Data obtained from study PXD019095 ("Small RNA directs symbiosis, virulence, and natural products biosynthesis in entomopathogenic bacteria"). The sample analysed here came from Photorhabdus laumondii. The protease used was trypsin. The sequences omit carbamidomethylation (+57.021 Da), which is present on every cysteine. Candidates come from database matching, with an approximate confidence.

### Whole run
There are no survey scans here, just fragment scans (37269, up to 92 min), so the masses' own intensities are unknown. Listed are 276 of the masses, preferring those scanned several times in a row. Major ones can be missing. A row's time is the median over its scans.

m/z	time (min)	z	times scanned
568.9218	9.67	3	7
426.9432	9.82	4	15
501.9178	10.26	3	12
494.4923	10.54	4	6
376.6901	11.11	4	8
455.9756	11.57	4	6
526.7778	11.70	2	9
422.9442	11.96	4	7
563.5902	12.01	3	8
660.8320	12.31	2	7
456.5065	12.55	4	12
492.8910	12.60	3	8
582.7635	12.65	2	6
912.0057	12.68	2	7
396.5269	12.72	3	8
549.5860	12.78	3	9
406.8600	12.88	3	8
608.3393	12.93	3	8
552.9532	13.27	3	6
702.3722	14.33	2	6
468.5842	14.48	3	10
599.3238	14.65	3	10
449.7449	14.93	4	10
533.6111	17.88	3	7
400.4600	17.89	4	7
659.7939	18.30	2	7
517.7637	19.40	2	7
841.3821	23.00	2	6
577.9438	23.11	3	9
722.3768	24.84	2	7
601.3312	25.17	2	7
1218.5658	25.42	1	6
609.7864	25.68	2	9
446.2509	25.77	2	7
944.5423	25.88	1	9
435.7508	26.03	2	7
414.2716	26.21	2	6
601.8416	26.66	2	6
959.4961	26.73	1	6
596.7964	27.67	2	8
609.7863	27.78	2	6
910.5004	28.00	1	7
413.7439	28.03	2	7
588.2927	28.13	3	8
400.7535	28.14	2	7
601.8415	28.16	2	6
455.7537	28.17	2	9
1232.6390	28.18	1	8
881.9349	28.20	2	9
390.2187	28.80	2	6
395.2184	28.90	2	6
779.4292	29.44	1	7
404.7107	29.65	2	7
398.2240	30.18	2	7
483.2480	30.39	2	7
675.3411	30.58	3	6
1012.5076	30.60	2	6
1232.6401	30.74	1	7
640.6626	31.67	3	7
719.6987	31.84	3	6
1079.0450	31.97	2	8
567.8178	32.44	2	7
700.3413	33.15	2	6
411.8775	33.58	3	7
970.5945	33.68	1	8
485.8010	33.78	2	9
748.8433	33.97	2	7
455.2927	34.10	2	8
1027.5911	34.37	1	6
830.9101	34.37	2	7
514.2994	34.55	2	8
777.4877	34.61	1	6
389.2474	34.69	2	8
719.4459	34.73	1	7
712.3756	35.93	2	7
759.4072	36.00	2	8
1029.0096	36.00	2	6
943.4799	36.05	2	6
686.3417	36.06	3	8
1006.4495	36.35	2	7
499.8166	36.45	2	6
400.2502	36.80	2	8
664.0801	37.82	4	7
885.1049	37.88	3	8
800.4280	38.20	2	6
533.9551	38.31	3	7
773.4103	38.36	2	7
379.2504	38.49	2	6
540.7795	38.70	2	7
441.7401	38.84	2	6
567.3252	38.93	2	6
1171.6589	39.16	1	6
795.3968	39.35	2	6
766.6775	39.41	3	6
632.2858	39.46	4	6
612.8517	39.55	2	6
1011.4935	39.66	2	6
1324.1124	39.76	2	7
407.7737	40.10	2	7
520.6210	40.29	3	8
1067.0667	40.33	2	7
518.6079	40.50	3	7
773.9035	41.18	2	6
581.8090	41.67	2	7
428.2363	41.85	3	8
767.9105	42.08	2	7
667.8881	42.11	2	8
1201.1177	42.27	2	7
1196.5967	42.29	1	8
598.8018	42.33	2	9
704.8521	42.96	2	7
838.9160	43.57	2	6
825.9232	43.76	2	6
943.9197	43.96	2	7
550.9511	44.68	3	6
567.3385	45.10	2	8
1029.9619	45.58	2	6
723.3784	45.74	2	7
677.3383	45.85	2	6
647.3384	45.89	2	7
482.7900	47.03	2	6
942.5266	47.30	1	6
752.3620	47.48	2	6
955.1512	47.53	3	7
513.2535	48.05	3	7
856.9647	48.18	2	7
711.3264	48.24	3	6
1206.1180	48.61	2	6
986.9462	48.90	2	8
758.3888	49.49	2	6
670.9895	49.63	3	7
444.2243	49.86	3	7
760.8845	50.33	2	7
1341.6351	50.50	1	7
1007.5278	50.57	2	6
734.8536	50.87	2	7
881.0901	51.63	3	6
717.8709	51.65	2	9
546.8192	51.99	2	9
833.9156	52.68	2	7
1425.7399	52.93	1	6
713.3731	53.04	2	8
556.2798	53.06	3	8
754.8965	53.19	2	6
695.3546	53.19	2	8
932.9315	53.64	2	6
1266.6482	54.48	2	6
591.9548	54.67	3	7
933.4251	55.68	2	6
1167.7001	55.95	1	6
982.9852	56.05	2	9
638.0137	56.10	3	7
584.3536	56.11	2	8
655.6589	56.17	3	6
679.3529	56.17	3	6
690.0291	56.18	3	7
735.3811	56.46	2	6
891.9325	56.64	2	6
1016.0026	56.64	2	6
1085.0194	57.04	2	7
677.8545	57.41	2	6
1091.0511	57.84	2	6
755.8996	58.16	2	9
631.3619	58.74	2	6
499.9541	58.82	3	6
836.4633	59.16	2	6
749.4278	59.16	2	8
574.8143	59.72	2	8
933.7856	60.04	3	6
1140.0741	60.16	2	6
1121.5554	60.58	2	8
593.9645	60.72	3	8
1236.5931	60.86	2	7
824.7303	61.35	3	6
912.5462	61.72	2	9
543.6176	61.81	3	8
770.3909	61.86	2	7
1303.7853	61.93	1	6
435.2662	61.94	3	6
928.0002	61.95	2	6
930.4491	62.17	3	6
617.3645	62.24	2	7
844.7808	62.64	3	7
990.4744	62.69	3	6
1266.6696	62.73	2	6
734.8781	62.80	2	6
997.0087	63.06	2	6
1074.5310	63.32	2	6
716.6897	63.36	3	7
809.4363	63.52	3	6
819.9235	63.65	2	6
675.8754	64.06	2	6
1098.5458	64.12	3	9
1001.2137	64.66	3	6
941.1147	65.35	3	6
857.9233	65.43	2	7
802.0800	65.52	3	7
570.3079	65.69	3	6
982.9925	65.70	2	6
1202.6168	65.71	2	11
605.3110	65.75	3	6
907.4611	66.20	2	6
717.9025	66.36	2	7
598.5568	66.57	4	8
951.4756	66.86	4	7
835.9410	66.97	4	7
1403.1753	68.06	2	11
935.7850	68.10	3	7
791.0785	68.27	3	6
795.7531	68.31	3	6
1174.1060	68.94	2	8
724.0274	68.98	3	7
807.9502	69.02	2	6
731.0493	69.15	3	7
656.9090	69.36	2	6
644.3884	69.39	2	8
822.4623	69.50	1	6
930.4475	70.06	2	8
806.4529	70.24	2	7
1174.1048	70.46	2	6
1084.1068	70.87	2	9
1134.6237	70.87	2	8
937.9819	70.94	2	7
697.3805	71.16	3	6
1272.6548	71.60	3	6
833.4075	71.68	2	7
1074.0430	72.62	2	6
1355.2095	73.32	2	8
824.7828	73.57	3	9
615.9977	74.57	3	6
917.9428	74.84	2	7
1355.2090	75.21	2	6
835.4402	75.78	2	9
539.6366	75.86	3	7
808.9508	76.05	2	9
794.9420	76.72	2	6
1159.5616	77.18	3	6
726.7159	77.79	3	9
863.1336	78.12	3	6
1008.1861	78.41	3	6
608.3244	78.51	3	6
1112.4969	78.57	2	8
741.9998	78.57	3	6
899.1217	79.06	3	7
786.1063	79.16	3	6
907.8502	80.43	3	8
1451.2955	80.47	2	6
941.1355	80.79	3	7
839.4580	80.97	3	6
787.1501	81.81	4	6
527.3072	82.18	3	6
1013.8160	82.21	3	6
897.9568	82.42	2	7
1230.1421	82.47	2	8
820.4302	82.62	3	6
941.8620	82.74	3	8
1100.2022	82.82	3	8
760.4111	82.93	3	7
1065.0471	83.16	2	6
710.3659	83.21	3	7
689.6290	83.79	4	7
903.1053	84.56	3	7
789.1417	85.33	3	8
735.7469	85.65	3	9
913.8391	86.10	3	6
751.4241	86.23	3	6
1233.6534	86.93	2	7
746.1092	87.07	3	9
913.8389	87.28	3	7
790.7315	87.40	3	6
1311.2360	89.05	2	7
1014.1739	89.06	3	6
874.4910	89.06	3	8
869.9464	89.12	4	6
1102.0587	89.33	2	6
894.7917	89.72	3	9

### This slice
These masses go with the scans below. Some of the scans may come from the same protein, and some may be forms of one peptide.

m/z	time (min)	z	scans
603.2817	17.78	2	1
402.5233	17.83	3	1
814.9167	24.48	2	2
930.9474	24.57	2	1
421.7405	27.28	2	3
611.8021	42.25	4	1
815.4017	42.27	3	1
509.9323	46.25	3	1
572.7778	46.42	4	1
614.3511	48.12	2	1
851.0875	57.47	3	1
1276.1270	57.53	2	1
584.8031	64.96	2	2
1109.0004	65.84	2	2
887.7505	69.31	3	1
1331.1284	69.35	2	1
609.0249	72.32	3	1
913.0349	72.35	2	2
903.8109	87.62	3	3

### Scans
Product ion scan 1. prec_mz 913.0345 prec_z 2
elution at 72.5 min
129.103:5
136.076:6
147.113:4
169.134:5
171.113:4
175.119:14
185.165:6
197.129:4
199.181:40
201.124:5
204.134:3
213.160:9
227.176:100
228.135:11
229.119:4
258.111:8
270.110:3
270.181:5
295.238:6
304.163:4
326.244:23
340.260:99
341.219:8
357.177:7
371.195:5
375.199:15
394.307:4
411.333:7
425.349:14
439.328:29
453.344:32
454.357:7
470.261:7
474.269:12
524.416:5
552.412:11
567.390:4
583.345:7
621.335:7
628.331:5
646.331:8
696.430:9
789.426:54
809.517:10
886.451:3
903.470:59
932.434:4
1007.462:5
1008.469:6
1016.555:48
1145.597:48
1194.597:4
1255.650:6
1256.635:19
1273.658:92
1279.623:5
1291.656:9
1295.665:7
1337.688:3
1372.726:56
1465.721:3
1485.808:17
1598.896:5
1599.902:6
Possible identities:
#1 LILLVQEINPAFVAER - 99%
From: Histidine--tRNA ligase (hisS, Q7N705)
Peaks accounted for: y1+ at 175.12, y2+ at 304.16, y3+ at 375.20, y4+ at 474.27, y5+ at 621.34, y7+ at 789.43, y8+ at 903.47, y9+ at 1016.56, y10+ at 1145.60, y11+ at 1273.66, y12+ at 1372.73, y13+ at 1485.81, y14+ at 1598.90, b2+ at 227.18, b3+ at 340.26, b4+ at 453.34, b5+ at 552.41, b7+ at 809.52, y8-NH3+ at 886.45, y11-H2O+ at 1255.65, y11-NH3+ at 1256.64, y11-H2O++ at 628.33, a2+ at 199.18, a4+ at 425.35, a5+ at 524.42, int. VA at 171.11, int. LV-CO at 185.17, int. LV at 213.16, int. VQ at 228.14, int. QE at 258.11, int. LLV at 326.24, int. LVQ at 341.22, int. VQE at 357.18, int. QEI at 371.20, int. ILLV at 439.33, int. LVQE at 470.26, y14+ M+1 at 1599.90

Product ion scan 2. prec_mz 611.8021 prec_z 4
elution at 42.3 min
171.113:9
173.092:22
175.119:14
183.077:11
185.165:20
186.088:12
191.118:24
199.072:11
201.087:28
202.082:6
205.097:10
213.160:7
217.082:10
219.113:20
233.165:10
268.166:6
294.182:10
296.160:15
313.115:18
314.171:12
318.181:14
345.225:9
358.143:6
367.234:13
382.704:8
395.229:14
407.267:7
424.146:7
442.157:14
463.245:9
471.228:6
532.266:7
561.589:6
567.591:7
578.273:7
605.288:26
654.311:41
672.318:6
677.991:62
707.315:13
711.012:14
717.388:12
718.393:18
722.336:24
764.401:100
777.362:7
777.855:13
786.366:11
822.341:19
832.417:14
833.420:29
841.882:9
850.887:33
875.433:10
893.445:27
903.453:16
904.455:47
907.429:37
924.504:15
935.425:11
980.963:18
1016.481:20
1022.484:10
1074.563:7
Possible identities:
#1 EALVAFLEQHQDKLDEDCKR - 99%
From: Histidine--tRNA ligase (hisS, Q7N705)
Peaks accounted for: y1+ at 175.12, y3+ at 463.25, y4+ at 578.27, y5+ at 707.32, y6+ at 822.34, y7+ at 935.43, y8++ at 532.27, y11++ at 722.34, y12++ at 786.37, y13++ at 850.89, y13+++ at 567.59, y14++ at 907.43, y14+++ at 605.29, y15++ at 980.96, y15+++ at 654.31, y16++ at 1016.48, y16+++ at 677.99, y17+++ at 711.01, b2+ at 201.09, b3+ at 314.17, y12-H2O++ at 777.36, y12-NH3++ at 777.86, y13-H2O++ at 841.88, b2-H2O+ at 183.08, b3-H2O+ at 296.16, b4-H2O+ at 395.23, a2+ at 173.09, int. VA at 171.11, int. LV-CO at 185.17, int. AF-CO at 191.12, int. LV at 213.16, int. AF at 219.11
Probably mixed in: FGIADGTVDGLR (2+, m/z 610.82): b2+ at 205.10, b3+ at 318.18, y3+ at 345.23, y7+ at 717.39, y8+ at 832.42, y9+ at 903.45

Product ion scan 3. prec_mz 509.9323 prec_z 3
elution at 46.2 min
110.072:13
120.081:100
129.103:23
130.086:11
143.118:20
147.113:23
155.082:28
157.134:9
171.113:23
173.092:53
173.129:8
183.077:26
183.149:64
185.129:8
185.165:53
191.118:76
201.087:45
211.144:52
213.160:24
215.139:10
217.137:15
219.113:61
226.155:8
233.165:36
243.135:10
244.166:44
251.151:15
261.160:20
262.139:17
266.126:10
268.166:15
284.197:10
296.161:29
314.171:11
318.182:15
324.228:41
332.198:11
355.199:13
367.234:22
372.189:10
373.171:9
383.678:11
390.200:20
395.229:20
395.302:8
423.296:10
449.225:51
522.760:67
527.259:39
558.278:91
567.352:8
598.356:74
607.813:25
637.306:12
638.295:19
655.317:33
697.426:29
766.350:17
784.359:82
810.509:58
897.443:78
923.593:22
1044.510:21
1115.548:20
Relative to scan 2, the neutral mass is about 916.40 Da lighter. The peaks in common include that scan's b2+ and b3+. Moved by the same mass, divided by the ion's charge: scan 2's y14++ to 449.23 (y7++ here), y15++ to 522.76 (y8++ here), y16++ to 558.28 (y9++ here).
Possible identities:
#1 EALVAFLEQHQDK - 99%
From: Histidine--tRNA ligase (hisS, Q7N705)
Peaks accounted for: y1+ at 147.11, y2+ at 262.14, y3+ at 390.20, y4+ at 527.26, y5+ at 655.32, y6+ at 784.36, y7+ at 897.44, y7++ at 449.23, y8+ at 1044.51, y8++ at 522.76, y9+ at 1115.55, y9++ at 558.28, y10++ at 607.81, b2+ at 201.09, b3+ at 314.17, y1-H2O+ at 129.10, y1-NH3+ at 130.09, y3-H2O+ at 372.19, y3-NH3+ at 373.17, y5-H2O+ at 637.31, y5-NH3+ at 638.30, y6-H2O+ at 766.35, y6-H2O++ at 383.68, b2-H2O+ at 183.08, b3-H2O+ at 296.16, b4-H2O+ at 395.23, a2+ at 173.09, int. VA-CO at 143.12, int. AL-CO at 157.13, int. VA at 171.11, int. AL at 185.13, int. LV-CO at 185.17, int. AF-CO at 191.12, int. LV at 213.16, int. LE-CO at 215.14, int. AF at 219.11, int. FL-CO at 233.17, int. LE at 243.14, int. FL at 261.16, int. QH at 266.13, int. ALV at 284.20, int. VAF at 318.18, int. AFL at 332.20, imm(H) at 110.07, imm(F) at 120.08

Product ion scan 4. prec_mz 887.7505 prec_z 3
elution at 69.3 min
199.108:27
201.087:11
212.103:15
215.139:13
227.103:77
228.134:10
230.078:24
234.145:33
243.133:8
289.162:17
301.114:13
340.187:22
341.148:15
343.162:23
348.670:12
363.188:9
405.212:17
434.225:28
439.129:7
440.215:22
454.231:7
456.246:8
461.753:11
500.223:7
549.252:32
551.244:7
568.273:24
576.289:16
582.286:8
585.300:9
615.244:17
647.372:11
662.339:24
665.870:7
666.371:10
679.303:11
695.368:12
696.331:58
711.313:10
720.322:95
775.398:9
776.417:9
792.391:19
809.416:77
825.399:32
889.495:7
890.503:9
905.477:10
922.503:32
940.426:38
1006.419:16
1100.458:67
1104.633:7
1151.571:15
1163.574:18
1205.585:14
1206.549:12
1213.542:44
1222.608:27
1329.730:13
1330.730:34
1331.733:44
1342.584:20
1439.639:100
Possible identities:
#1 NPEVQQLLNDAPELCDYLDAESK - 99%
From: Histidine--tRNA ligase (hisS, Q7N705)
Peaks accounted for: y2+ at 234.15, y3+ at 363.19, y4+ at 434.23, y5+ at 549.25, y6+ at 662.34, y7+ at 825.40, y8+ at 940.43, y9+ at 1100.46, y10+ at 1213.54, y11+ at 1342.58, y12+ at 1439.64, y12++ at 720.32, b2+ at 212.10, b3+ at 341.15, b4+ at 440.22, b5+ at 568.27, b6+ at 696.33, b7+ at 809.42, b8+ at 922.50, b10+ at 1151.57, b11+ at 1222.61, y12-H2O++ at 711.31, b5-NH3+ at 551.24, b6-NH3+ at 679.30, b7-NH3+ at 792.39, b8-NH3+ at 905.48, b11-NH3+ at 1205.59, int. PE-CO at 199.11, int. AE at 201.09, int. EL-CO at 215.14, int. PE at 227.10, int. VQ at 228.13, int. ND at 230.08, int. EL at 243.13, int. NDA at 301.11, int. PEL at 340.19, int. LND at 343.16, int. CDY at 439.13, int. PEVQ at 454.23, int. LLND at 456.25, int. PELC at 500.22, int. PEVQQ at 582.29, int. PELCD at 615.24, int. PEVQQL at 695.37

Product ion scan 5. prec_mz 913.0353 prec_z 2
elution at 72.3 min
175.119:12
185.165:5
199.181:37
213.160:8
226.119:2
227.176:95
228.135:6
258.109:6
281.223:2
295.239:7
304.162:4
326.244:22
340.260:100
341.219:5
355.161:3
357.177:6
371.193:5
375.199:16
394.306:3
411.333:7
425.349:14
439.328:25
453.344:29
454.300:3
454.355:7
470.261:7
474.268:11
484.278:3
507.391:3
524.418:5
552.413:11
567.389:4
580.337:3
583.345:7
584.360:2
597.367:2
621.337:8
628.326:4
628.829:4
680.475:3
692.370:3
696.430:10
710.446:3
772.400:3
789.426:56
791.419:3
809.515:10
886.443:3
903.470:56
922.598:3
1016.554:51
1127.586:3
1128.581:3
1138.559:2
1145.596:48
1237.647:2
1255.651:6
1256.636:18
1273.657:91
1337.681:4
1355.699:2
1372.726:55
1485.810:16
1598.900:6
Same precursor as scan 1 and at about the same time. Shared peaks include scan 1's y7+, y8+, y9+, y10+, y11+, y12+, y13+ and y14+.
Possible identities:
#1 LILLVQEINPAFVAER - 99%
From: Histidine--tRNA ligase (hisS, Q7N705)
Peaks accounted for: y1+ at 175.12, y2+ at 304.16, y3+ at 375.20, y4+ at 474.27, y5+ at 621.34, y6+ at 692.37, y7+ at 789.43, y8+ at 903.47, y9+ at 1016.55, y10+ at 1145.60, y11+ at 1273.66, y12+ at 1372.73, y13+ at 1485.81, y14+ at 1598.90, b2+ at 227.18, b3+ at 340.26, b4+ at 453.34, b5+ at 552.41, b6+ at 680.48, b7+ at 809.52, b8+ at 922.60, y7-NH3+ at 772.40, y8-NH3+ at 886.44, y10-H2O+ at 1127.59, y10-NH3+ at 1128.58, y11-H2O+ at 1255.65, y11-NH3+ at 1256.64, y11-H2O++ at 628.33, y12-NH3+ at 1355.70, a2+ at 199.18, a4+ at 425.35, a5+ at 524.42, int. LV-CO at 185.17, int. LV at 213.16, int. VQ at 228.14, int. QE at 258.11, int. LLV at 326.24, int. LVQ at 341.22, int. VQE at 357.18, int. QEI at 371.19, int. ILLV at 439.33, int. LLVQ at 454.30, int. LVQE at 470.26, b4+ M+1 at 454.36, y11-H2O++ M+1 at 628.83

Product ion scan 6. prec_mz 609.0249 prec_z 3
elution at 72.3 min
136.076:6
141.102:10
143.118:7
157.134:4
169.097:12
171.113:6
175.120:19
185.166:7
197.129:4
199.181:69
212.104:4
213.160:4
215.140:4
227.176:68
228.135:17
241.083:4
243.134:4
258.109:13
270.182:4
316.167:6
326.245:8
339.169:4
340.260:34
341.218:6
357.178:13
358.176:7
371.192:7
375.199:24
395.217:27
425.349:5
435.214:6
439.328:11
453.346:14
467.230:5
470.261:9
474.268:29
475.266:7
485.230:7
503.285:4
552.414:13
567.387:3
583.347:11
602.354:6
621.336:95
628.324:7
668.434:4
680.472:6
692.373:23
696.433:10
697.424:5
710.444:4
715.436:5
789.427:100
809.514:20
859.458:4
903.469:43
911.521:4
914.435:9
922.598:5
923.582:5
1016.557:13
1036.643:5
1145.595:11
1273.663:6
The same neutral mass as scan 1, in a different charge state and at about the same time. The peaks in common include that scan's y3+, y4+, y5+, y7+, y8+, y9+, y10+ and y11+.
Possible identities:
#1 LILLVQEINPAFVAER - 99%
From: Histidine--tRNA ligase (hisS, Q7N705)
Peaks accounted for: y1+ at 175.12, y3+ at 375.20, y4+ at 474.27, y5+ at 621.34, y6+ at 692.37, y7+ at 789.43, y7++ at 395.22, y8+ at 903.47, y9+ at 1016.56, y10+ at 1145.60, y11+ at 1273.66, b2+ at 227.18, b3+ at 340.26, b4+ at 453.35, b5+ at 552.41, b6+ at 680.47, b7+ at 809.51, b8+ at 922.60, b9+ at 1036.64, y3-NH3+ at 358.18, y11-H2O++ at 628.32, a2+ at 199.18, a4+ at 425.35, int. PA-CO at 141.10, int. VA-CO at 143.12, int. PA at 169.10, int. VA at 171.11, int. LV-CO at 185.17, int. NP at 212.10, int. LV at 213.16, int. EI-CO at 215.14, int. VQ at 228.14, int. EI at 243.13, int. QE at 258.11, int. PAF at 316.17, int. LLV at 326.25, int. VQE-H2O at 339.17, int. LVQ at 341.22, int. VQE at 357.18, int. QEI at 371.19, int. ILLV at 439.33, int. LVQE at 470.26, int. QEIN at 485.23, y4+ M+1 at 475.27

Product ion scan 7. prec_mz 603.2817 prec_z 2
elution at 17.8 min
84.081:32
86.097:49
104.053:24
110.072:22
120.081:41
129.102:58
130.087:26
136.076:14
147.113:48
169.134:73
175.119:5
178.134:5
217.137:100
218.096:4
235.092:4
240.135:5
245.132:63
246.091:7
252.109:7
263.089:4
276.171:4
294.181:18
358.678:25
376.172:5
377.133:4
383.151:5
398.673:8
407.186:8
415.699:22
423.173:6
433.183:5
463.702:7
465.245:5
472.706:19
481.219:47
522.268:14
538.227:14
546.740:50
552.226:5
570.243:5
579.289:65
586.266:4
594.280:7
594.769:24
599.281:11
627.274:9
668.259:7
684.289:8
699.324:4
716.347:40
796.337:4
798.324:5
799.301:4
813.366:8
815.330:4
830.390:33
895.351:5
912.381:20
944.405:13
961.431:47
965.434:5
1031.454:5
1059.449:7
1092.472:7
Possible identities:
#1 LMMNHGGGNFK - 99%
From: Histidine--tRNA ligase (hisS, Q7N705)
Peaks accounted for: y1+ at 147.11, y2+ at 294.18, y4+ at 465.25, y5+ at 522.27, y6+ at 579.29, y7+ at 716.35, y7++ at 358.68, y8+ at 830.39, y8++ at 415.70, y9+ at 961.43, y9++ at 481.22, y10+ at 1092.47, y10++ at 546.74, b2+ at 245.13, b3+ at 376.17, b5+ at 627.27, b6+ at 684.29, b9+ at 912.38, b10+ at 1059.45, y1-H2O+ at 129.10, y1-NH3+ at 130.09, y2-H2O+ at 276.17, y7-NH3+ at 699.32, y8-NH3+ at 813.37, y8-NH3++ at 407.19, y9-NH3+ at 944.41, y9-NH3++ at 472.71, y10-NH3++ at 538.23, b9-NH3+ at 895.35, a2+ at 217.14, a5+ at 599.28, a10+ at 1031.45, p-H2O++ at 594.28, p-NH3++ at 594.77, int. MN-CO at 218.10, int. MM-CO at 235.09, int. MN at 246.09, int. NH at 252.11, int. MM at 263.09, int. MMN at 377.13, int. MNH at 383.15, imm(K-NH3) at 84.08, imm(L/I) at 86.10, imm(M) at 104.05, imm(H) at 110.07, imm(F) at 120.08

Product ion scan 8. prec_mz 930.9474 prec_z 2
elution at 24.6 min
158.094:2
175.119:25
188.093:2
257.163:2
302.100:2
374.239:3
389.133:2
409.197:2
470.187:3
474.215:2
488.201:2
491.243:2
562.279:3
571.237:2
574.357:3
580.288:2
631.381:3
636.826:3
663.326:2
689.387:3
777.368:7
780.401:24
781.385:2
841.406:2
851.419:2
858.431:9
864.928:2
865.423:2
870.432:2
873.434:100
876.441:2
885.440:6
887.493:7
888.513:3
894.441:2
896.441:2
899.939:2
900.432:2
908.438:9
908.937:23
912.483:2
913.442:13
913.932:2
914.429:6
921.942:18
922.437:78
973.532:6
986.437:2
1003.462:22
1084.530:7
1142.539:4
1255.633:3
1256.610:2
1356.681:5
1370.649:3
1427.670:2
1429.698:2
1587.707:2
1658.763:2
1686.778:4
Possible identities:
#1 N[+0.9840]GESVTLRPENTAGCVR - 99%
From: Histidine--tRNA ligase (hisS, Q7N705)
Peaks accounted for: y1+ at 175.12, y4+ at 491.24, y5+ at 562.28, y6+ at 663.33, y7+ at 777.37, y9+ at 1003.46, y10++ at 580.29, y11++ at 636.83, y14++ at 780.40, y16++ at 873.43, b3+ at 302.10, b4+ at 389.13, b5+ at 488.20, b8+ at 858.43, b10+ at 1084.53, b13+ at 1370.65, b14+ at 1427.67, b15+ at 1587.71, b16+ at 1686.78, y1-NH3+ at 158.09, y2-NH3+ at 257.16, y4-NH3+ at 474.22, y9-NH3+ at 986.44, y10-NH3+ at 1142.54, y11-NH3+ at 1255.63, y12-NH3+ at 1356.68, y16-NH3++ at 864.93, b5-H2O+ at 470.19, b6-H2O+ at 571.24, b8-NH3+ at 841.41, a16+ at 1658.76, p-H2O++ at 921.94, p-NH3++ at 922.44, y16-NH3++ M+1 at 865.42

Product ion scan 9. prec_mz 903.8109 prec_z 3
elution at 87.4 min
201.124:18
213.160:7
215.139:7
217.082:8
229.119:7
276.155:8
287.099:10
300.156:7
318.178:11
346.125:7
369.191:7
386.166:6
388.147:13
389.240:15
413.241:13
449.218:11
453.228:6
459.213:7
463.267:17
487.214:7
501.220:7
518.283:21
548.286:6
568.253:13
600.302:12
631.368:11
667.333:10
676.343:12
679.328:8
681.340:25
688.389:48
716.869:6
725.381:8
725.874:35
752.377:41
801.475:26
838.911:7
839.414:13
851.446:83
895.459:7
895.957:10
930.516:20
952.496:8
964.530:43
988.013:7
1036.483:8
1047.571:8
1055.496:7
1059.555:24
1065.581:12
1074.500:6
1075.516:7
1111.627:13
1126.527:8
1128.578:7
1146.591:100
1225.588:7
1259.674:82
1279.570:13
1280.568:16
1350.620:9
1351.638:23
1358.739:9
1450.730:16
Possible identities: unidentified

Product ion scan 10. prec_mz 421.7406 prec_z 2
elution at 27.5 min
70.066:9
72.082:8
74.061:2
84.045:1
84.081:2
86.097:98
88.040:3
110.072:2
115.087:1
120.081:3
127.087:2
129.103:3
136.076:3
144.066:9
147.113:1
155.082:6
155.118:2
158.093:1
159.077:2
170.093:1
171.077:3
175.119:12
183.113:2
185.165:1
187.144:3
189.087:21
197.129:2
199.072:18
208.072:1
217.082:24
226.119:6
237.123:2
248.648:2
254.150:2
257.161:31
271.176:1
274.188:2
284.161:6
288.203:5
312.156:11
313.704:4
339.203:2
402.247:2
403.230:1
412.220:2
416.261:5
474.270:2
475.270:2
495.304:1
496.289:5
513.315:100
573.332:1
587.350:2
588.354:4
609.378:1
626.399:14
Possible identities:
#1 DTLPQLR - 99%
From: Histidine--tRNA ligase (hisS, Q7N705)
Peaks accounted for: y1+ at 175.12, y2+ at 288.20, y3+ at 416.26, y4+ at 513.32, y4++ at 257.16, y5+ at 626.40, y5++ at 313.70, b2+ at 217.08, y1-NH3+ at 158.09, y2-NH3+ at 271.18, y4-H2O+ at 495.30, y4-NH3+ at 496.29, y4-NH3++ at 248.65, y5-NH3+ at 609.38, b2-H2O+ at 199.07, b3-H2O+ at 312.16, a1+ at 88.04, a2+ at 189.09, int. PQ at 226.12, int. LPQ at 339.20, imm(P) at 70.07, imm(T) at 74.06, imm(Q-NH3) at 84.05, imm(L/I) at 86.10

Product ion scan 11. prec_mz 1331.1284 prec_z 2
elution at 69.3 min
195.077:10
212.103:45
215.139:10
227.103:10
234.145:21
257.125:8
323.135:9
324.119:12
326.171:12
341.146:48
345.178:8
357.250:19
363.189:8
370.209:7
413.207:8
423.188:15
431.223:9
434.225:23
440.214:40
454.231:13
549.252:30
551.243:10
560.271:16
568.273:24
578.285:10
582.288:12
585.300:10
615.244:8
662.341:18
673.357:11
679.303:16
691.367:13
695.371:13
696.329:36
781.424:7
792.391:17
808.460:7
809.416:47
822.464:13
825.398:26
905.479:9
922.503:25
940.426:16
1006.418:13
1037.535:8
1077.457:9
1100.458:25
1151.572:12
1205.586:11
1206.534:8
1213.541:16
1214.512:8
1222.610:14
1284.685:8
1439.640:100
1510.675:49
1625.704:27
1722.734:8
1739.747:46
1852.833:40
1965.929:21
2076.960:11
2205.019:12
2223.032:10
Same neutral mass as scan 4, at another charge and at about the same time. The peaks in common include scan 4's y4+, y5+, y6+, y7+, y8+, y9+, y10+ and y12+.
Possible identities:
#1 NPEVQQLLNDAPELCDYLDAESK - 99%
From: Histidine--tRNA ligase (hisS, Q7N705)
Peaks accounted for: y2+ at 234.15, y3+ at 363.19, y4+ at 434.23, y5+ at 549.25, y6+ at 662.34, y7+ at 825.40, y8+ at 940.43, y9+ at 1100.46, y10+ at 1213.54, y12+ at 1439.64, y13+ at 1510.68, y14+ at 1625.70, y15+ at 1739.75, y16+ at 1852.83, y17+ at 1965.93, b2+ at 212.10, b3+ at 341.15, b4+ at 440.21, b5+ at 568.27, b6+ at 696.33, b7+ at 809.42, b8+ at 922.50, b10+ at 1151.57, b11+ at 1222.61, y3-H2O+ at 345.18, y15-NH3+ at 1722.73, y18-NH3+ at 2076.96, y19-NH3+ at 2205.02, b2-NH3+ at 195.08, b3-H2O+ at 323.14, b3-NH3+ at 324.12, b4-NH3+ at 423.19, b5-NH3+ at 551.24, b6-NH3+ at 679.30, b7-NH3+ at 792.39, b8-NH3+ at 905.48, b11-NH3+ at 1205.59, a7+ at 781.42, int. PE at 227.10, int. QQ at 257.13, int. PEV at 326.17, int. QQL at 370.21, int. PEVQ at 454.23, int. PEVQQ at 582.29, int. PELCD at 615.24, int. PEVQQL at 695.37

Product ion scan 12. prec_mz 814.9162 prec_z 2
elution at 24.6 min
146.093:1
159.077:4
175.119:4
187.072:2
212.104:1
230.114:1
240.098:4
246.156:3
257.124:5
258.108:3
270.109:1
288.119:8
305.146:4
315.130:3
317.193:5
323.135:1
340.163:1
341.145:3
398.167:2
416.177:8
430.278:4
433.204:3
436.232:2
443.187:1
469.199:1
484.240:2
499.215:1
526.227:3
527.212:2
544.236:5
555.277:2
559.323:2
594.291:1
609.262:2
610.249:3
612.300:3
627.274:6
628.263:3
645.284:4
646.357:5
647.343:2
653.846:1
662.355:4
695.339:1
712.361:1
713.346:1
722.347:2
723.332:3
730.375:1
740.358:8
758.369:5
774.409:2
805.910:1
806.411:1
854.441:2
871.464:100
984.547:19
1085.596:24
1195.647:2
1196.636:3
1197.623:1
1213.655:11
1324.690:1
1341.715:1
Possible identities:
#1 TGEQQTLPQSEIAAR - 99%
From: Histidine--tRNA ligase (hisS, Q7N705)
Peaks accounted for: y1+ at 175.12, y2+ at 246.16, y3+ at 317.19, y4+ at 430.28, y5+ at 559.32, y6+ at 646.36, y7+ at 774.41, y8+ at 871.46, y8++ at 436.23, y9+ at 984.55, y10+ at 1085.60, y11+ at 1213.66, y12+ at 1341.72, b2+ at 159.08, b3+ at 288.12, b4+ at 416.18, b5+ at 544.24, b6+ at 645.28, b7+ at 758.37, y8-NH3+ at 854.44, y11-H2O+ at 1195.65, y11-NH3+ at 1196.64, y12-NH3+ at 1324.69, y12-H2O++ at 662.36, b3-H2O+ at 270.11, b4-H2O+ at 398.17, b5-H2O+ at 526.23, b5-NH3+ at 527.21, b6-H2O+ at 627.27, b6-NH3+ at 628.26, b7-H2O+ at 740.36, a7+ at 730.38, p-H2O++ at 805.91, int. GE at 187.07, int. QT-H2O at 212.10, int. QT at 230.11, int. EQ-H2O at 240.10, int. QQ at 257.12, int. EQ at 258.11, int. GEQ at 315.13, int. GEQQ at 443.19, int. PQSEI at 555.28, p-H2O++ M+1 at 806.41, y11-NH3+ M+1 at 1197.62

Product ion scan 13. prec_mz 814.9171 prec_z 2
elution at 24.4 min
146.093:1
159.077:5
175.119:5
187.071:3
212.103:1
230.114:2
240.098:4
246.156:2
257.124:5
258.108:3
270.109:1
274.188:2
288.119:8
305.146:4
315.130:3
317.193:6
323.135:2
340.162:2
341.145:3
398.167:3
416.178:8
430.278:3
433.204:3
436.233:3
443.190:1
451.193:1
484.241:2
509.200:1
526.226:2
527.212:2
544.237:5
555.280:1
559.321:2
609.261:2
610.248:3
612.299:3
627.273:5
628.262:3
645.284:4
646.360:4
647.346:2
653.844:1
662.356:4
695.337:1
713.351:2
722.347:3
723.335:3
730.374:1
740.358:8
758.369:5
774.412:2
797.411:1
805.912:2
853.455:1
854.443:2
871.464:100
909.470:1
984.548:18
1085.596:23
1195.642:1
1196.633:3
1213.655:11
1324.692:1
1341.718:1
The same precursor as scan 12 and at about the same time. Recurring here: scan 12's y5+, y7+, y8+, y8++, y9+, y10+, y11+ and y12+.
Possible identities:
#1 TGEQQTLPQSEIAAR - 99%
From: Histidine--tRNA ligase (hisS, Q7N705)
Peaks accounted for: y1+ at 175.12, y2+ at 246.16, y3+ at 317.19, y4+ at 430.28, y5+ at 559.32, y7+ at 774.41, y8+ at 871.46, y8++ at 436.23, y9+ at 984.55, y10+ at 1085.60, y11+ at 1213.66, y12+ at 1341.72, b2+ at 159.08, b3+ at 288.12, b4+ at 416.18, b5+ at 544.24, b6+ at 645.28, b7+ at 758.37, y8-H2O+ at 853.46, y8-NH3+ at 854.44, y11-H2O+ at 1195.64, y11-NH3+ at 1196.63, y12-NH3+ at 1324.69, y12-H2O++ at 662.36, b3-H2O+ at 270.11, b4-H2O+ at 398.17, b5-H2O+ at 526.23, b5-NH3+ at 527.21, b6-H2O+ at 627.27, b6-NH3+ at 628.26, b7-H2O+ at 740.36, a7+ at 730.37, p-H2O++ at 805.91, int. GE at 187.07, int. QT-H2O at 212.10, int. QT at 230.11, int. EQ-H2O at 240.10, int. QQ at 257.12, int. EQ at 258.11, int. GEQ at 315.13, int. GEQQ at 443.19, int. PQSEI at 555.28

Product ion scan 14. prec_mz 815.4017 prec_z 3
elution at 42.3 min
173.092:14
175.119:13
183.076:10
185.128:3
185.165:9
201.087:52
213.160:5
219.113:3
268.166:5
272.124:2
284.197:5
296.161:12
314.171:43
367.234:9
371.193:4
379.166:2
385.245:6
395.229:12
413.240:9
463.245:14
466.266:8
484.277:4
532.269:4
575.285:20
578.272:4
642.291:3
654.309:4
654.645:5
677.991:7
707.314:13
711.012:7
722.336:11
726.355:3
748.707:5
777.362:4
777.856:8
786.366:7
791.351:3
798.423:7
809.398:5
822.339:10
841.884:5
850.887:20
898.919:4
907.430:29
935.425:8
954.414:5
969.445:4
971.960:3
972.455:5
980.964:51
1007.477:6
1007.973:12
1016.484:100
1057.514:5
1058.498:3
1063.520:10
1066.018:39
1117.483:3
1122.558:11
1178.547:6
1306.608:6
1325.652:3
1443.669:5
Same neutral mass as scan 2, in a different charge state and at about the same time. The peaks in common include scan 2's y8++, y11++, y12++, y13++, y14++, y15++, y16++ and y17+++.
Possible identities:
#1 EALVAFLEQHQDKLDEDCKR - 99%
From: Histidine--tRNA ligase (hisS, Q7N705)
Peaks accounted for: y1+ at 175.12, y3+ at 463.25, y4+ at 578.27, y5+ at 707.31, y6+ at 822.34, y7+ at 935.43, y8+ at 1063.52, y8++ at 532.27, y9+ at 1178.55, y10+ at 1306.61, y11+ at 1443.67, y11++ at 722.34, y12++ at 786.37, y13++ at 850.89, y14++ at 907.43, y15++ at 980.96, y16++ at 1016.48, y17++ at 1066.02, y17+++ at 711.01, y18++ at 1122.56, y18+++ at 748.71, b2+ at 201.09, b3+ at 314.17, b4+ at 413.24, b5+ at 484.28, y12-H2O++ at 777.36, y12-NH3++ at 777.86, y13-H2O++ at 841.88, y14-NH3++ at 898.92, y15-H2O++ at 971.96, y15-NH3++ at 972.46, y16-H2O++ at 1007.48, y16-NH3++ at 1007.97, b2-H2O+ at 183.08, b3-H2O+ at 296.16, b4-H2O+ at 395.23, b5-H2O+ at 466.27, a2+ at 173.09, a4+ at 385.25, p-H2O+++ at 809.40, int. AL at 185.13, int. LV-CO at 185.17, int. LV at 213.16, int. AF at 219.11, int. ALV at 284.20, int. LEQ at 371.19

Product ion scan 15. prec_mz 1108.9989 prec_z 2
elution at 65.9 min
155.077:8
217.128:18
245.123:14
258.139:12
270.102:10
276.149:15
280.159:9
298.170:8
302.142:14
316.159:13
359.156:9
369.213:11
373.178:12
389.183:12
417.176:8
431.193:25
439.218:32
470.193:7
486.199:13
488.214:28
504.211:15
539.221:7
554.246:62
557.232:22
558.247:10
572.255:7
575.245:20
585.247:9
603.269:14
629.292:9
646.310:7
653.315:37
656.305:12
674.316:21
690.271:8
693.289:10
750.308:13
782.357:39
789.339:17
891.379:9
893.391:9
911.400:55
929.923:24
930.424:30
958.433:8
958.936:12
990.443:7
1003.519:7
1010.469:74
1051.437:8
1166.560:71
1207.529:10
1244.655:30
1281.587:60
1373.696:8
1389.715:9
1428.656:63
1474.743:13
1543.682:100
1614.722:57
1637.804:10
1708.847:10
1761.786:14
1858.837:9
Possible identities: no peptide assigned

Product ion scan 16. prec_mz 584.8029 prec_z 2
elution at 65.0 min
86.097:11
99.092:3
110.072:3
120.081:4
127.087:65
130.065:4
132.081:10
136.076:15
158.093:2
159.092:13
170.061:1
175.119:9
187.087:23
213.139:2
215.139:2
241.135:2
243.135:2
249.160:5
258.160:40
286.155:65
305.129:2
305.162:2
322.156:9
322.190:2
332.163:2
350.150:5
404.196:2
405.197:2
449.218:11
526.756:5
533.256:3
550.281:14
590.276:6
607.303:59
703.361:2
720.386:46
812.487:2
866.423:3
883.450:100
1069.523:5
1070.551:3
Possible identities:
#1 VWYLGPMFR - 99%
From: Histidine--tRNA ligase (hisS, Q7N705)
Peaks accounted for: y1+ at 175.12, y2+ at 322.19, y4+ at 550.28, y5+ at 607.30, y6+ at 720.39, y7+ at 883.45, y8+ at 1069.52, b2+ at 286.16, b3+ at 449.22, y1-NH3+ at 158.09, y2-NH3+ at 305.16, y4-NH3+ at 533.26, y5-NH3+ at 590.28, y6-NH3+ at 703.36, y7-NH3+ at 866.42, y8-NH3++ at 526.76, a2+ at 258.16, int. WY-CO at 322.16, int. WY at 350.15, imm(L/I) at 86.10, imm(F) at 120.08, imm(Y) at 136.08, imm(W) at 159.09

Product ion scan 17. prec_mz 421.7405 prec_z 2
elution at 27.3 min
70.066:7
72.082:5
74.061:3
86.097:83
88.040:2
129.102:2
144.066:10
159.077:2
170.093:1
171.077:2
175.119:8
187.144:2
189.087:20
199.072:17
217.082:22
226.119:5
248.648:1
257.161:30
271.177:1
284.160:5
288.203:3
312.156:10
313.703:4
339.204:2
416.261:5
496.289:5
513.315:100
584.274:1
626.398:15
Same precursor as scan 10 and at about the same time. Recurring here: that scan's b2+, y1+, y2+, y3+, y4+, y4++, y5+ and y5++.
Possible identities:
#1 DTLPQLR - 99%
From: Histidine--tRNA ligase (hisS, Q7N705)
Peaks accounted for: y1+ at 175.12, y2+ at 288.20, y3+ at 416.26, y4+ at 513.32, y4++ at 257.16, y5+ at 626.40, y5++ at 313.70, b2+ at 217.08, y2-NH3+ at 271.18, y4-NH3+ at 496.29, y4-NH3++ at 248.65, b2-H2O+ at 199.07, b3-H2O+ at 312.16, a1+ at 88.04, a2+ at 189.09, int. PQ at 226.12, int. LPQ at 339.20, imm(P) at 70.07, imm(T) at 74.06, imm(L/I) at 86.10

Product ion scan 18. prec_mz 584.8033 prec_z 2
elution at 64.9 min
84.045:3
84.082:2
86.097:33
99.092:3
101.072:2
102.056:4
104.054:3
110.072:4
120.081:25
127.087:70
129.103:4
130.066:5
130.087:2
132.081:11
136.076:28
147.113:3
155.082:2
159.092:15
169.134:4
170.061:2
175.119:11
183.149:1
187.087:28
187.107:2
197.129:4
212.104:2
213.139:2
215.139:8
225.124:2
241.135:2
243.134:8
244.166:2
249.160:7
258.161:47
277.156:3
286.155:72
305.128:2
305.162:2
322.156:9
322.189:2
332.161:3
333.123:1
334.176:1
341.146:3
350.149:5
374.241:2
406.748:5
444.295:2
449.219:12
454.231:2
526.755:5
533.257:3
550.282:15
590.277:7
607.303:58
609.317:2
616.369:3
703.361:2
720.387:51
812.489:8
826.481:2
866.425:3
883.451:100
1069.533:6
Same precursor as scan 16 and at about the same time. The peaks in common include that scan's b3+, y1+, y2+, y4+, y5+, y6+, y7+ and y8+.
Possible identities:
#1 VWYLGPMFR - 99%
From: Histidine--tRNA ligase (hisS, Q7N705)
Peaks accounted for: y1+ at 175.12, y2+ at 322.19, y4+ at 550.28, y5+ at 607.30, y6+ at 720.39, y7+ at 883.45, y8+ at 1069.53, b2+ at 286.16, b3+ at 449.22, y2-NH3+ at 305.16, y4-NH3+ at 533.26, y5-NH3+ at 590.28, y6-NH3+ at 703.36, y7-NH3+ at 866.43, y8-NH3++ at 526.76, a2+ at 258.16, int. GP-CO at 127.09, int. GP at 155.08, int. YL-CO at 249.16, int. YL at 277.16, int. WY-CO at 322.16, int. YLG at 334.18, int. WY at 350.15, imm(L/I) at 86.10, imm(M) at 104.05, imm(F) at 120.08, imm(Y) at 136.08, imm(W) at 159.09

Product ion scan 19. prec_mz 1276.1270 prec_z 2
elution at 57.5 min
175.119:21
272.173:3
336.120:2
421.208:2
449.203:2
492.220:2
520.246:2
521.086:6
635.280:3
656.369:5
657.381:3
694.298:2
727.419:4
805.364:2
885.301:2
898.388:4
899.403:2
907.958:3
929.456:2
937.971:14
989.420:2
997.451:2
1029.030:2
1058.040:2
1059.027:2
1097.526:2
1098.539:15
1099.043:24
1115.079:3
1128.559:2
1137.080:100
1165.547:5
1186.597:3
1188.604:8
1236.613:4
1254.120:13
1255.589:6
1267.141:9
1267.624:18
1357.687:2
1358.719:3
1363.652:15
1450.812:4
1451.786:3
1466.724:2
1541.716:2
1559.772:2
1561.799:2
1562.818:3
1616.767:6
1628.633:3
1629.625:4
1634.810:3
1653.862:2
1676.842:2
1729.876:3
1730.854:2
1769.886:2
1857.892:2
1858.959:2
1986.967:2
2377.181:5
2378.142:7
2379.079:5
Possible identities:
#1 YDGLVEQLGGRPTPAVGFAMGMER - 99%
From: Histidine--tRNA ligase (hisS, Q7N705)
Peaks accounted for: y1+ at 175.12, y4+ at 492.22, y6+ at 694.30, y8+ at 898.39, y9+ at 997.45, y11+ at 1165.55, y13+ at 1363.65, y18++ at 937.97, y22++ at 1137.08, b3+ at 336.12, b4+ at 449.20, b7+ at 805.36, b11+ at 1188.60, b16+ at 1653.86, b21++ at 1059.03, y16-NH3+ at 1616.77, y17-NH3+ at 1729.88, y19-NH3+ at 1986.97, y22-NH3++ at 1128.56, b14-NH3+ at 1466.72, a4+ at 421.21, p-NH3++ at 1267.62, y8+ M+1 at 899.40, y17-NH3+ M+1 at 1730.85

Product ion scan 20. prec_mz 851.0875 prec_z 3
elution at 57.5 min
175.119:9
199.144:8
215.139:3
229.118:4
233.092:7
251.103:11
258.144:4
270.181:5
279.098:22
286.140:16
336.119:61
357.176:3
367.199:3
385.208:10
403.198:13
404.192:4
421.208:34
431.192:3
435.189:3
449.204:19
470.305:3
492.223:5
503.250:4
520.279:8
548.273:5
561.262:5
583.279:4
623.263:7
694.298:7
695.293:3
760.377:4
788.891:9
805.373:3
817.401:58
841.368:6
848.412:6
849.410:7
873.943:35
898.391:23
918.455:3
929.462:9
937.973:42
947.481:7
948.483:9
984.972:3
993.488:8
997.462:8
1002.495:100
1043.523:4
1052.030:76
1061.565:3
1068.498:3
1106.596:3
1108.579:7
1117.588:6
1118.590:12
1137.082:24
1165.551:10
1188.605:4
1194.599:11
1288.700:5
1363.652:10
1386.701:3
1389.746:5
The same neutral mass as scan 19, in a different charge state and at about the same time. Shared peaks include that scan's y4+, y6+, y8+, y9+, y11+, y13+, y18++ and y22++.
Possible identities:
#1 YDGLVEQLGGRPTPAVGFAMGMER - 99%
From: Histidine--tRNA ligase (hisS, Q7N705)
Peaks accounted for: y1+ at 175.12, y4+ at 492.22, y5+ at 623.26, y6+ at 694.30, y7+ at 841.37, y8+ at 898.39, y9+ at 997.46, y10+ at 1068.50, y11+ at 1165.55, y11++ at 583.28, y13+ at 1363.65, y14++ at 760.38, y15++ at 788.89, y16++ at 817.40, y17++ at 873.94, y18++ at 937.97, y19++ at 1002.50, y20++ at 1052.03, y21++ at 1108.58, y22++ at 1137.08, y23++ at 1194.60, b2+ at 279.10, b3+ at 336.12, b4+ at 449.20, b5+ at 548.27, b7+ at 805.37, b8+ at 918.46, b11+ at 1188.61, b13+ at 1386.70, y19-H2O++ at 993.49, y20-NH3++ at 1043.52, b4-H2O+ at 431.19, a2+ at 251.10, a4+ at 421.21, a5+ at 520.28, int. VE at 229.12, int. GLV at 270.18, int. DGL at 286.14, int. VEQ at 357.18, int. PTPA at 367.20, int. DGLV at 385.21, y6+ M+1 at 695.29

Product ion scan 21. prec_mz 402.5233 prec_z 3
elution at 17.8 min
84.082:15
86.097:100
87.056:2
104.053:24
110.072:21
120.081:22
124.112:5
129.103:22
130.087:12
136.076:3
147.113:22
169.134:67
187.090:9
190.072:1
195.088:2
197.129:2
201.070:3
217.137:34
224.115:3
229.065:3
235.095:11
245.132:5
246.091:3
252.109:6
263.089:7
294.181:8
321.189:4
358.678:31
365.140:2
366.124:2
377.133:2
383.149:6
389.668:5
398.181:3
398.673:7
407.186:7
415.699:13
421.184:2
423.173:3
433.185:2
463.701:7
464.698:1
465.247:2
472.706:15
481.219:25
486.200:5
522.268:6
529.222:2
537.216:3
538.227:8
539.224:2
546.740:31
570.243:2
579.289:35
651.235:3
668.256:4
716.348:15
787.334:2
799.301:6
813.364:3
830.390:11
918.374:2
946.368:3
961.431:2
Same neutral mass as scan 7, at another charge and at about the same time. Shared peaks include that scan's y6+, y7+, y7++, y8+, y8++, y9+, y9++ and y10++.
Possible identities:
#1 LMMNHGGGNFK - 99%
From: Histidine--tRNA ligase (hisS, Q7N705)
Peaks accounted for: y1+ at 147.11, y2+ at 294.18, y4+ at 465.25, y5+ at 522.27, y6+ at 579.29, y7+ at 716.35, y7++ at 358.68, y8+ at 830.39, y8++ at 415.70, y9+ at 961.43, y9++ at 481.22, y10++ at 546.74, b2+ at 245.13, y1-H2O+ at 129.10, y1-NH3+ at 130.09, y8-NH3+ at 813.36, y8-NH3++ at 407.19, y9-NH3++ at 472.71, y10-NH3++ at 538.23, a2+ at 217.14, int. HG at 195.09, int. NH-CO at 224.12, int. MM-CO at 235.10, int. MN at 246.09, int. NH at 252.11, int. MM at 263.09, int. MMN at 377.13, int. MNH at 383.15, imm(K-NH3) at 84.08, imm(L/I) at 86.10, imm(N) at 87.06, imm(M) at 104.05, imm(H) at 110.07, imm(F) at 120.08

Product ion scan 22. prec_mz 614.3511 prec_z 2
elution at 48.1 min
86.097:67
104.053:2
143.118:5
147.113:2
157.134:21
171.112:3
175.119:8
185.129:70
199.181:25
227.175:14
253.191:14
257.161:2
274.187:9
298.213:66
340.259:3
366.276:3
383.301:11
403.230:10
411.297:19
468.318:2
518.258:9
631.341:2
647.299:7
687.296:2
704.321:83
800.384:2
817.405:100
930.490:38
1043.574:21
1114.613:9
Possible identities:
#1 IALILGEDEVR - 99%
From: Histidine--tRNA ligase (hisS, Q7N705)
Peaks accounted for: y1+ at 175.12, y2+ at 274.19, y3+ at 403.23, y4+ at 518.26, y5+ at 647.30, y6+ at 704.32, y7+ at 817.41, y8+ at 930.49, y9+ at 1043.57, y10+ at 1114.61, b2+ at 185.13, b3+ at 298.21, b4+ at 411.30, y2-NH3+ at 257.16, y6-NH3+ at 687.30, y7-NH3+ at 800.38, a2+ at 157.13, a4+ at 383.30, int. LG-CO at 143.12, int. LG at 171.11, int. LI-CO at 199.18, int. LI at 227.18, int. LIL at 340.26, imm(L/I) at 86.10

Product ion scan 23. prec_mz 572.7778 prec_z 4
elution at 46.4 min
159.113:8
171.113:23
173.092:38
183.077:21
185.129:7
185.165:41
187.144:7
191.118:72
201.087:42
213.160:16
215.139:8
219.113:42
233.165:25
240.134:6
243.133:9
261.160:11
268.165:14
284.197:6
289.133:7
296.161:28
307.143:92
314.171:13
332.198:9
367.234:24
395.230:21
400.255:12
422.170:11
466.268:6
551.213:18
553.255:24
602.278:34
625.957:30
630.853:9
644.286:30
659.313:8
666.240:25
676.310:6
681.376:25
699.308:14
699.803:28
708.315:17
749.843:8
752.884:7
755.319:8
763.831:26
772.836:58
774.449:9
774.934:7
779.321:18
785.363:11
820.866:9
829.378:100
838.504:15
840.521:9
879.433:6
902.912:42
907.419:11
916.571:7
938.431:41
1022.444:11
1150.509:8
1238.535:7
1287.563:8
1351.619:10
Relative to scan 2, the neutral mass is about 156.10 Da lighter. Shared peaks include that scan's b2+ and b3+. Moved by the same mass: scan 2's y3+ to 307.14 (y2+ here), y4+ to 422.17 (y3+ here), y5+ to 551.21 (y4+ here), y6+ to 666.24 (y5+ here), y7+ to 779.32 (y6+ here).
Possible identities:
#1 EALVAFLEQHQDKLDEDCK - 99%
From: Histidine--tRNA ligase (hisS, Q7N705)
Peaks accounted for: y2+ at 307.14, y3+ at 422.17, y4+ at 551.21, y5+ at 666.24, y6+ at 779.32, y7+ at 907.42, y8+ at 1022.44, y9+ at 1150.51, y10+ at 1287.56, y10++ at 644.29, y11++ at 708.32, y12++ at 772.84, y13++ at 829.38, y13+++ at 553.26, y14++ at 902.91, y14+++ at 602.28, y15++ at 938.43, y15+++ at 625.96, b2+ at 201.09, b3+ at 314.17, y2-H2O+ at 289.13, y11-H2O++ at 699.31, y11-NH3++ at 699.80, y12-H2O++ at 763.83, y13-NH3++ at 820.87, b2-H2O+ at 183.08, b3-H2O+ at 296.16, b4-H2O+ at 395.23, b5-H2O+ at 466.27, a2+ at 173.09, int. VA at 171.11, int. AL at 185.13, int. LV-CO at 185.17, int. AF-CO at 191.12, int. LV at 213.16, int. LE-CO at 215.14, int. AF at 219.11, int. FL-CO at 233.17, int. LE at 243.13, int. FL at 261.16, int. ALV at 284.20, int. AFL at 332.20

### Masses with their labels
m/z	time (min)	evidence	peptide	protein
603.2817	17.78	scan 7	LMMNHGGGNFK	hisS
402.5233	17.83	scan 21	LMMNHGGGNFK	hisS
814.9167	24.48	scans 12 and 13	TGEQQTLPQSEIAAR	hisS
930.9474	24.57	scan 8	N[+0.9840]GESVTLRPENTAGCVR	hisS
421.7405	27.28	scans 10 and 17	DTLPQLR	hisS
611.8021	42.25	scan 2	EALVAFLEQHQDKLDEDCKR	hisS
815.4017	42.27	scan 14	EALVAFLEQHQDKLDEDCKR	hisS
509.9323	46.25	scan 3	EALVAFLEQHQDK	hisS
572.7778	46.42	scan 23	EALVAFLEQHQDKLDEDCK	hisS
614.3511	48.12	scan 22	IALILGEDEVR	hisS
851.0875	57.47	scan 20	YDGLVEQLGGRPTPAVGFAMGMER	hisS
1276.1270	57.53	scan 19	YDGLVEQLGGRPTPAVGFAMGMER	hisS
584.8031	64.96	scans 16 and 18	VWYLGPMFR	hisS
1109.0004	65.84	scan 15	unlabelled	-
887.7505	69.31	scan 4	NPEVQQLLNDAPELCDYLDAESK	hisS
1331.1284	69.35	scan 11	NPEVQQLLNDAPELCDYLDAESK	hisS
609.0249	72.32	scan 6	LILLVQEINPAFVAER	hisS
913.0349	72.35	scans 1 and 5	LILLVQEINPAFVAER	hisS
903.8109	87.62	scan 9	unlabelled	-

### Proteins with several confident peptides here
- Scans 1, 2, 3, 4, 5, 6, 7, 8, 10, 11, 12, 13, 14, 16, 17, 18, 19, 20, 21, 22 and 23: 12 peptides of Histidine--tRNA ligase (hisS, Q7N705). These scans cover residues 74-90, 105-113, 179-198, 212-234, 288-327, 354-371, 384-394 and 405-419 of its 425 residues.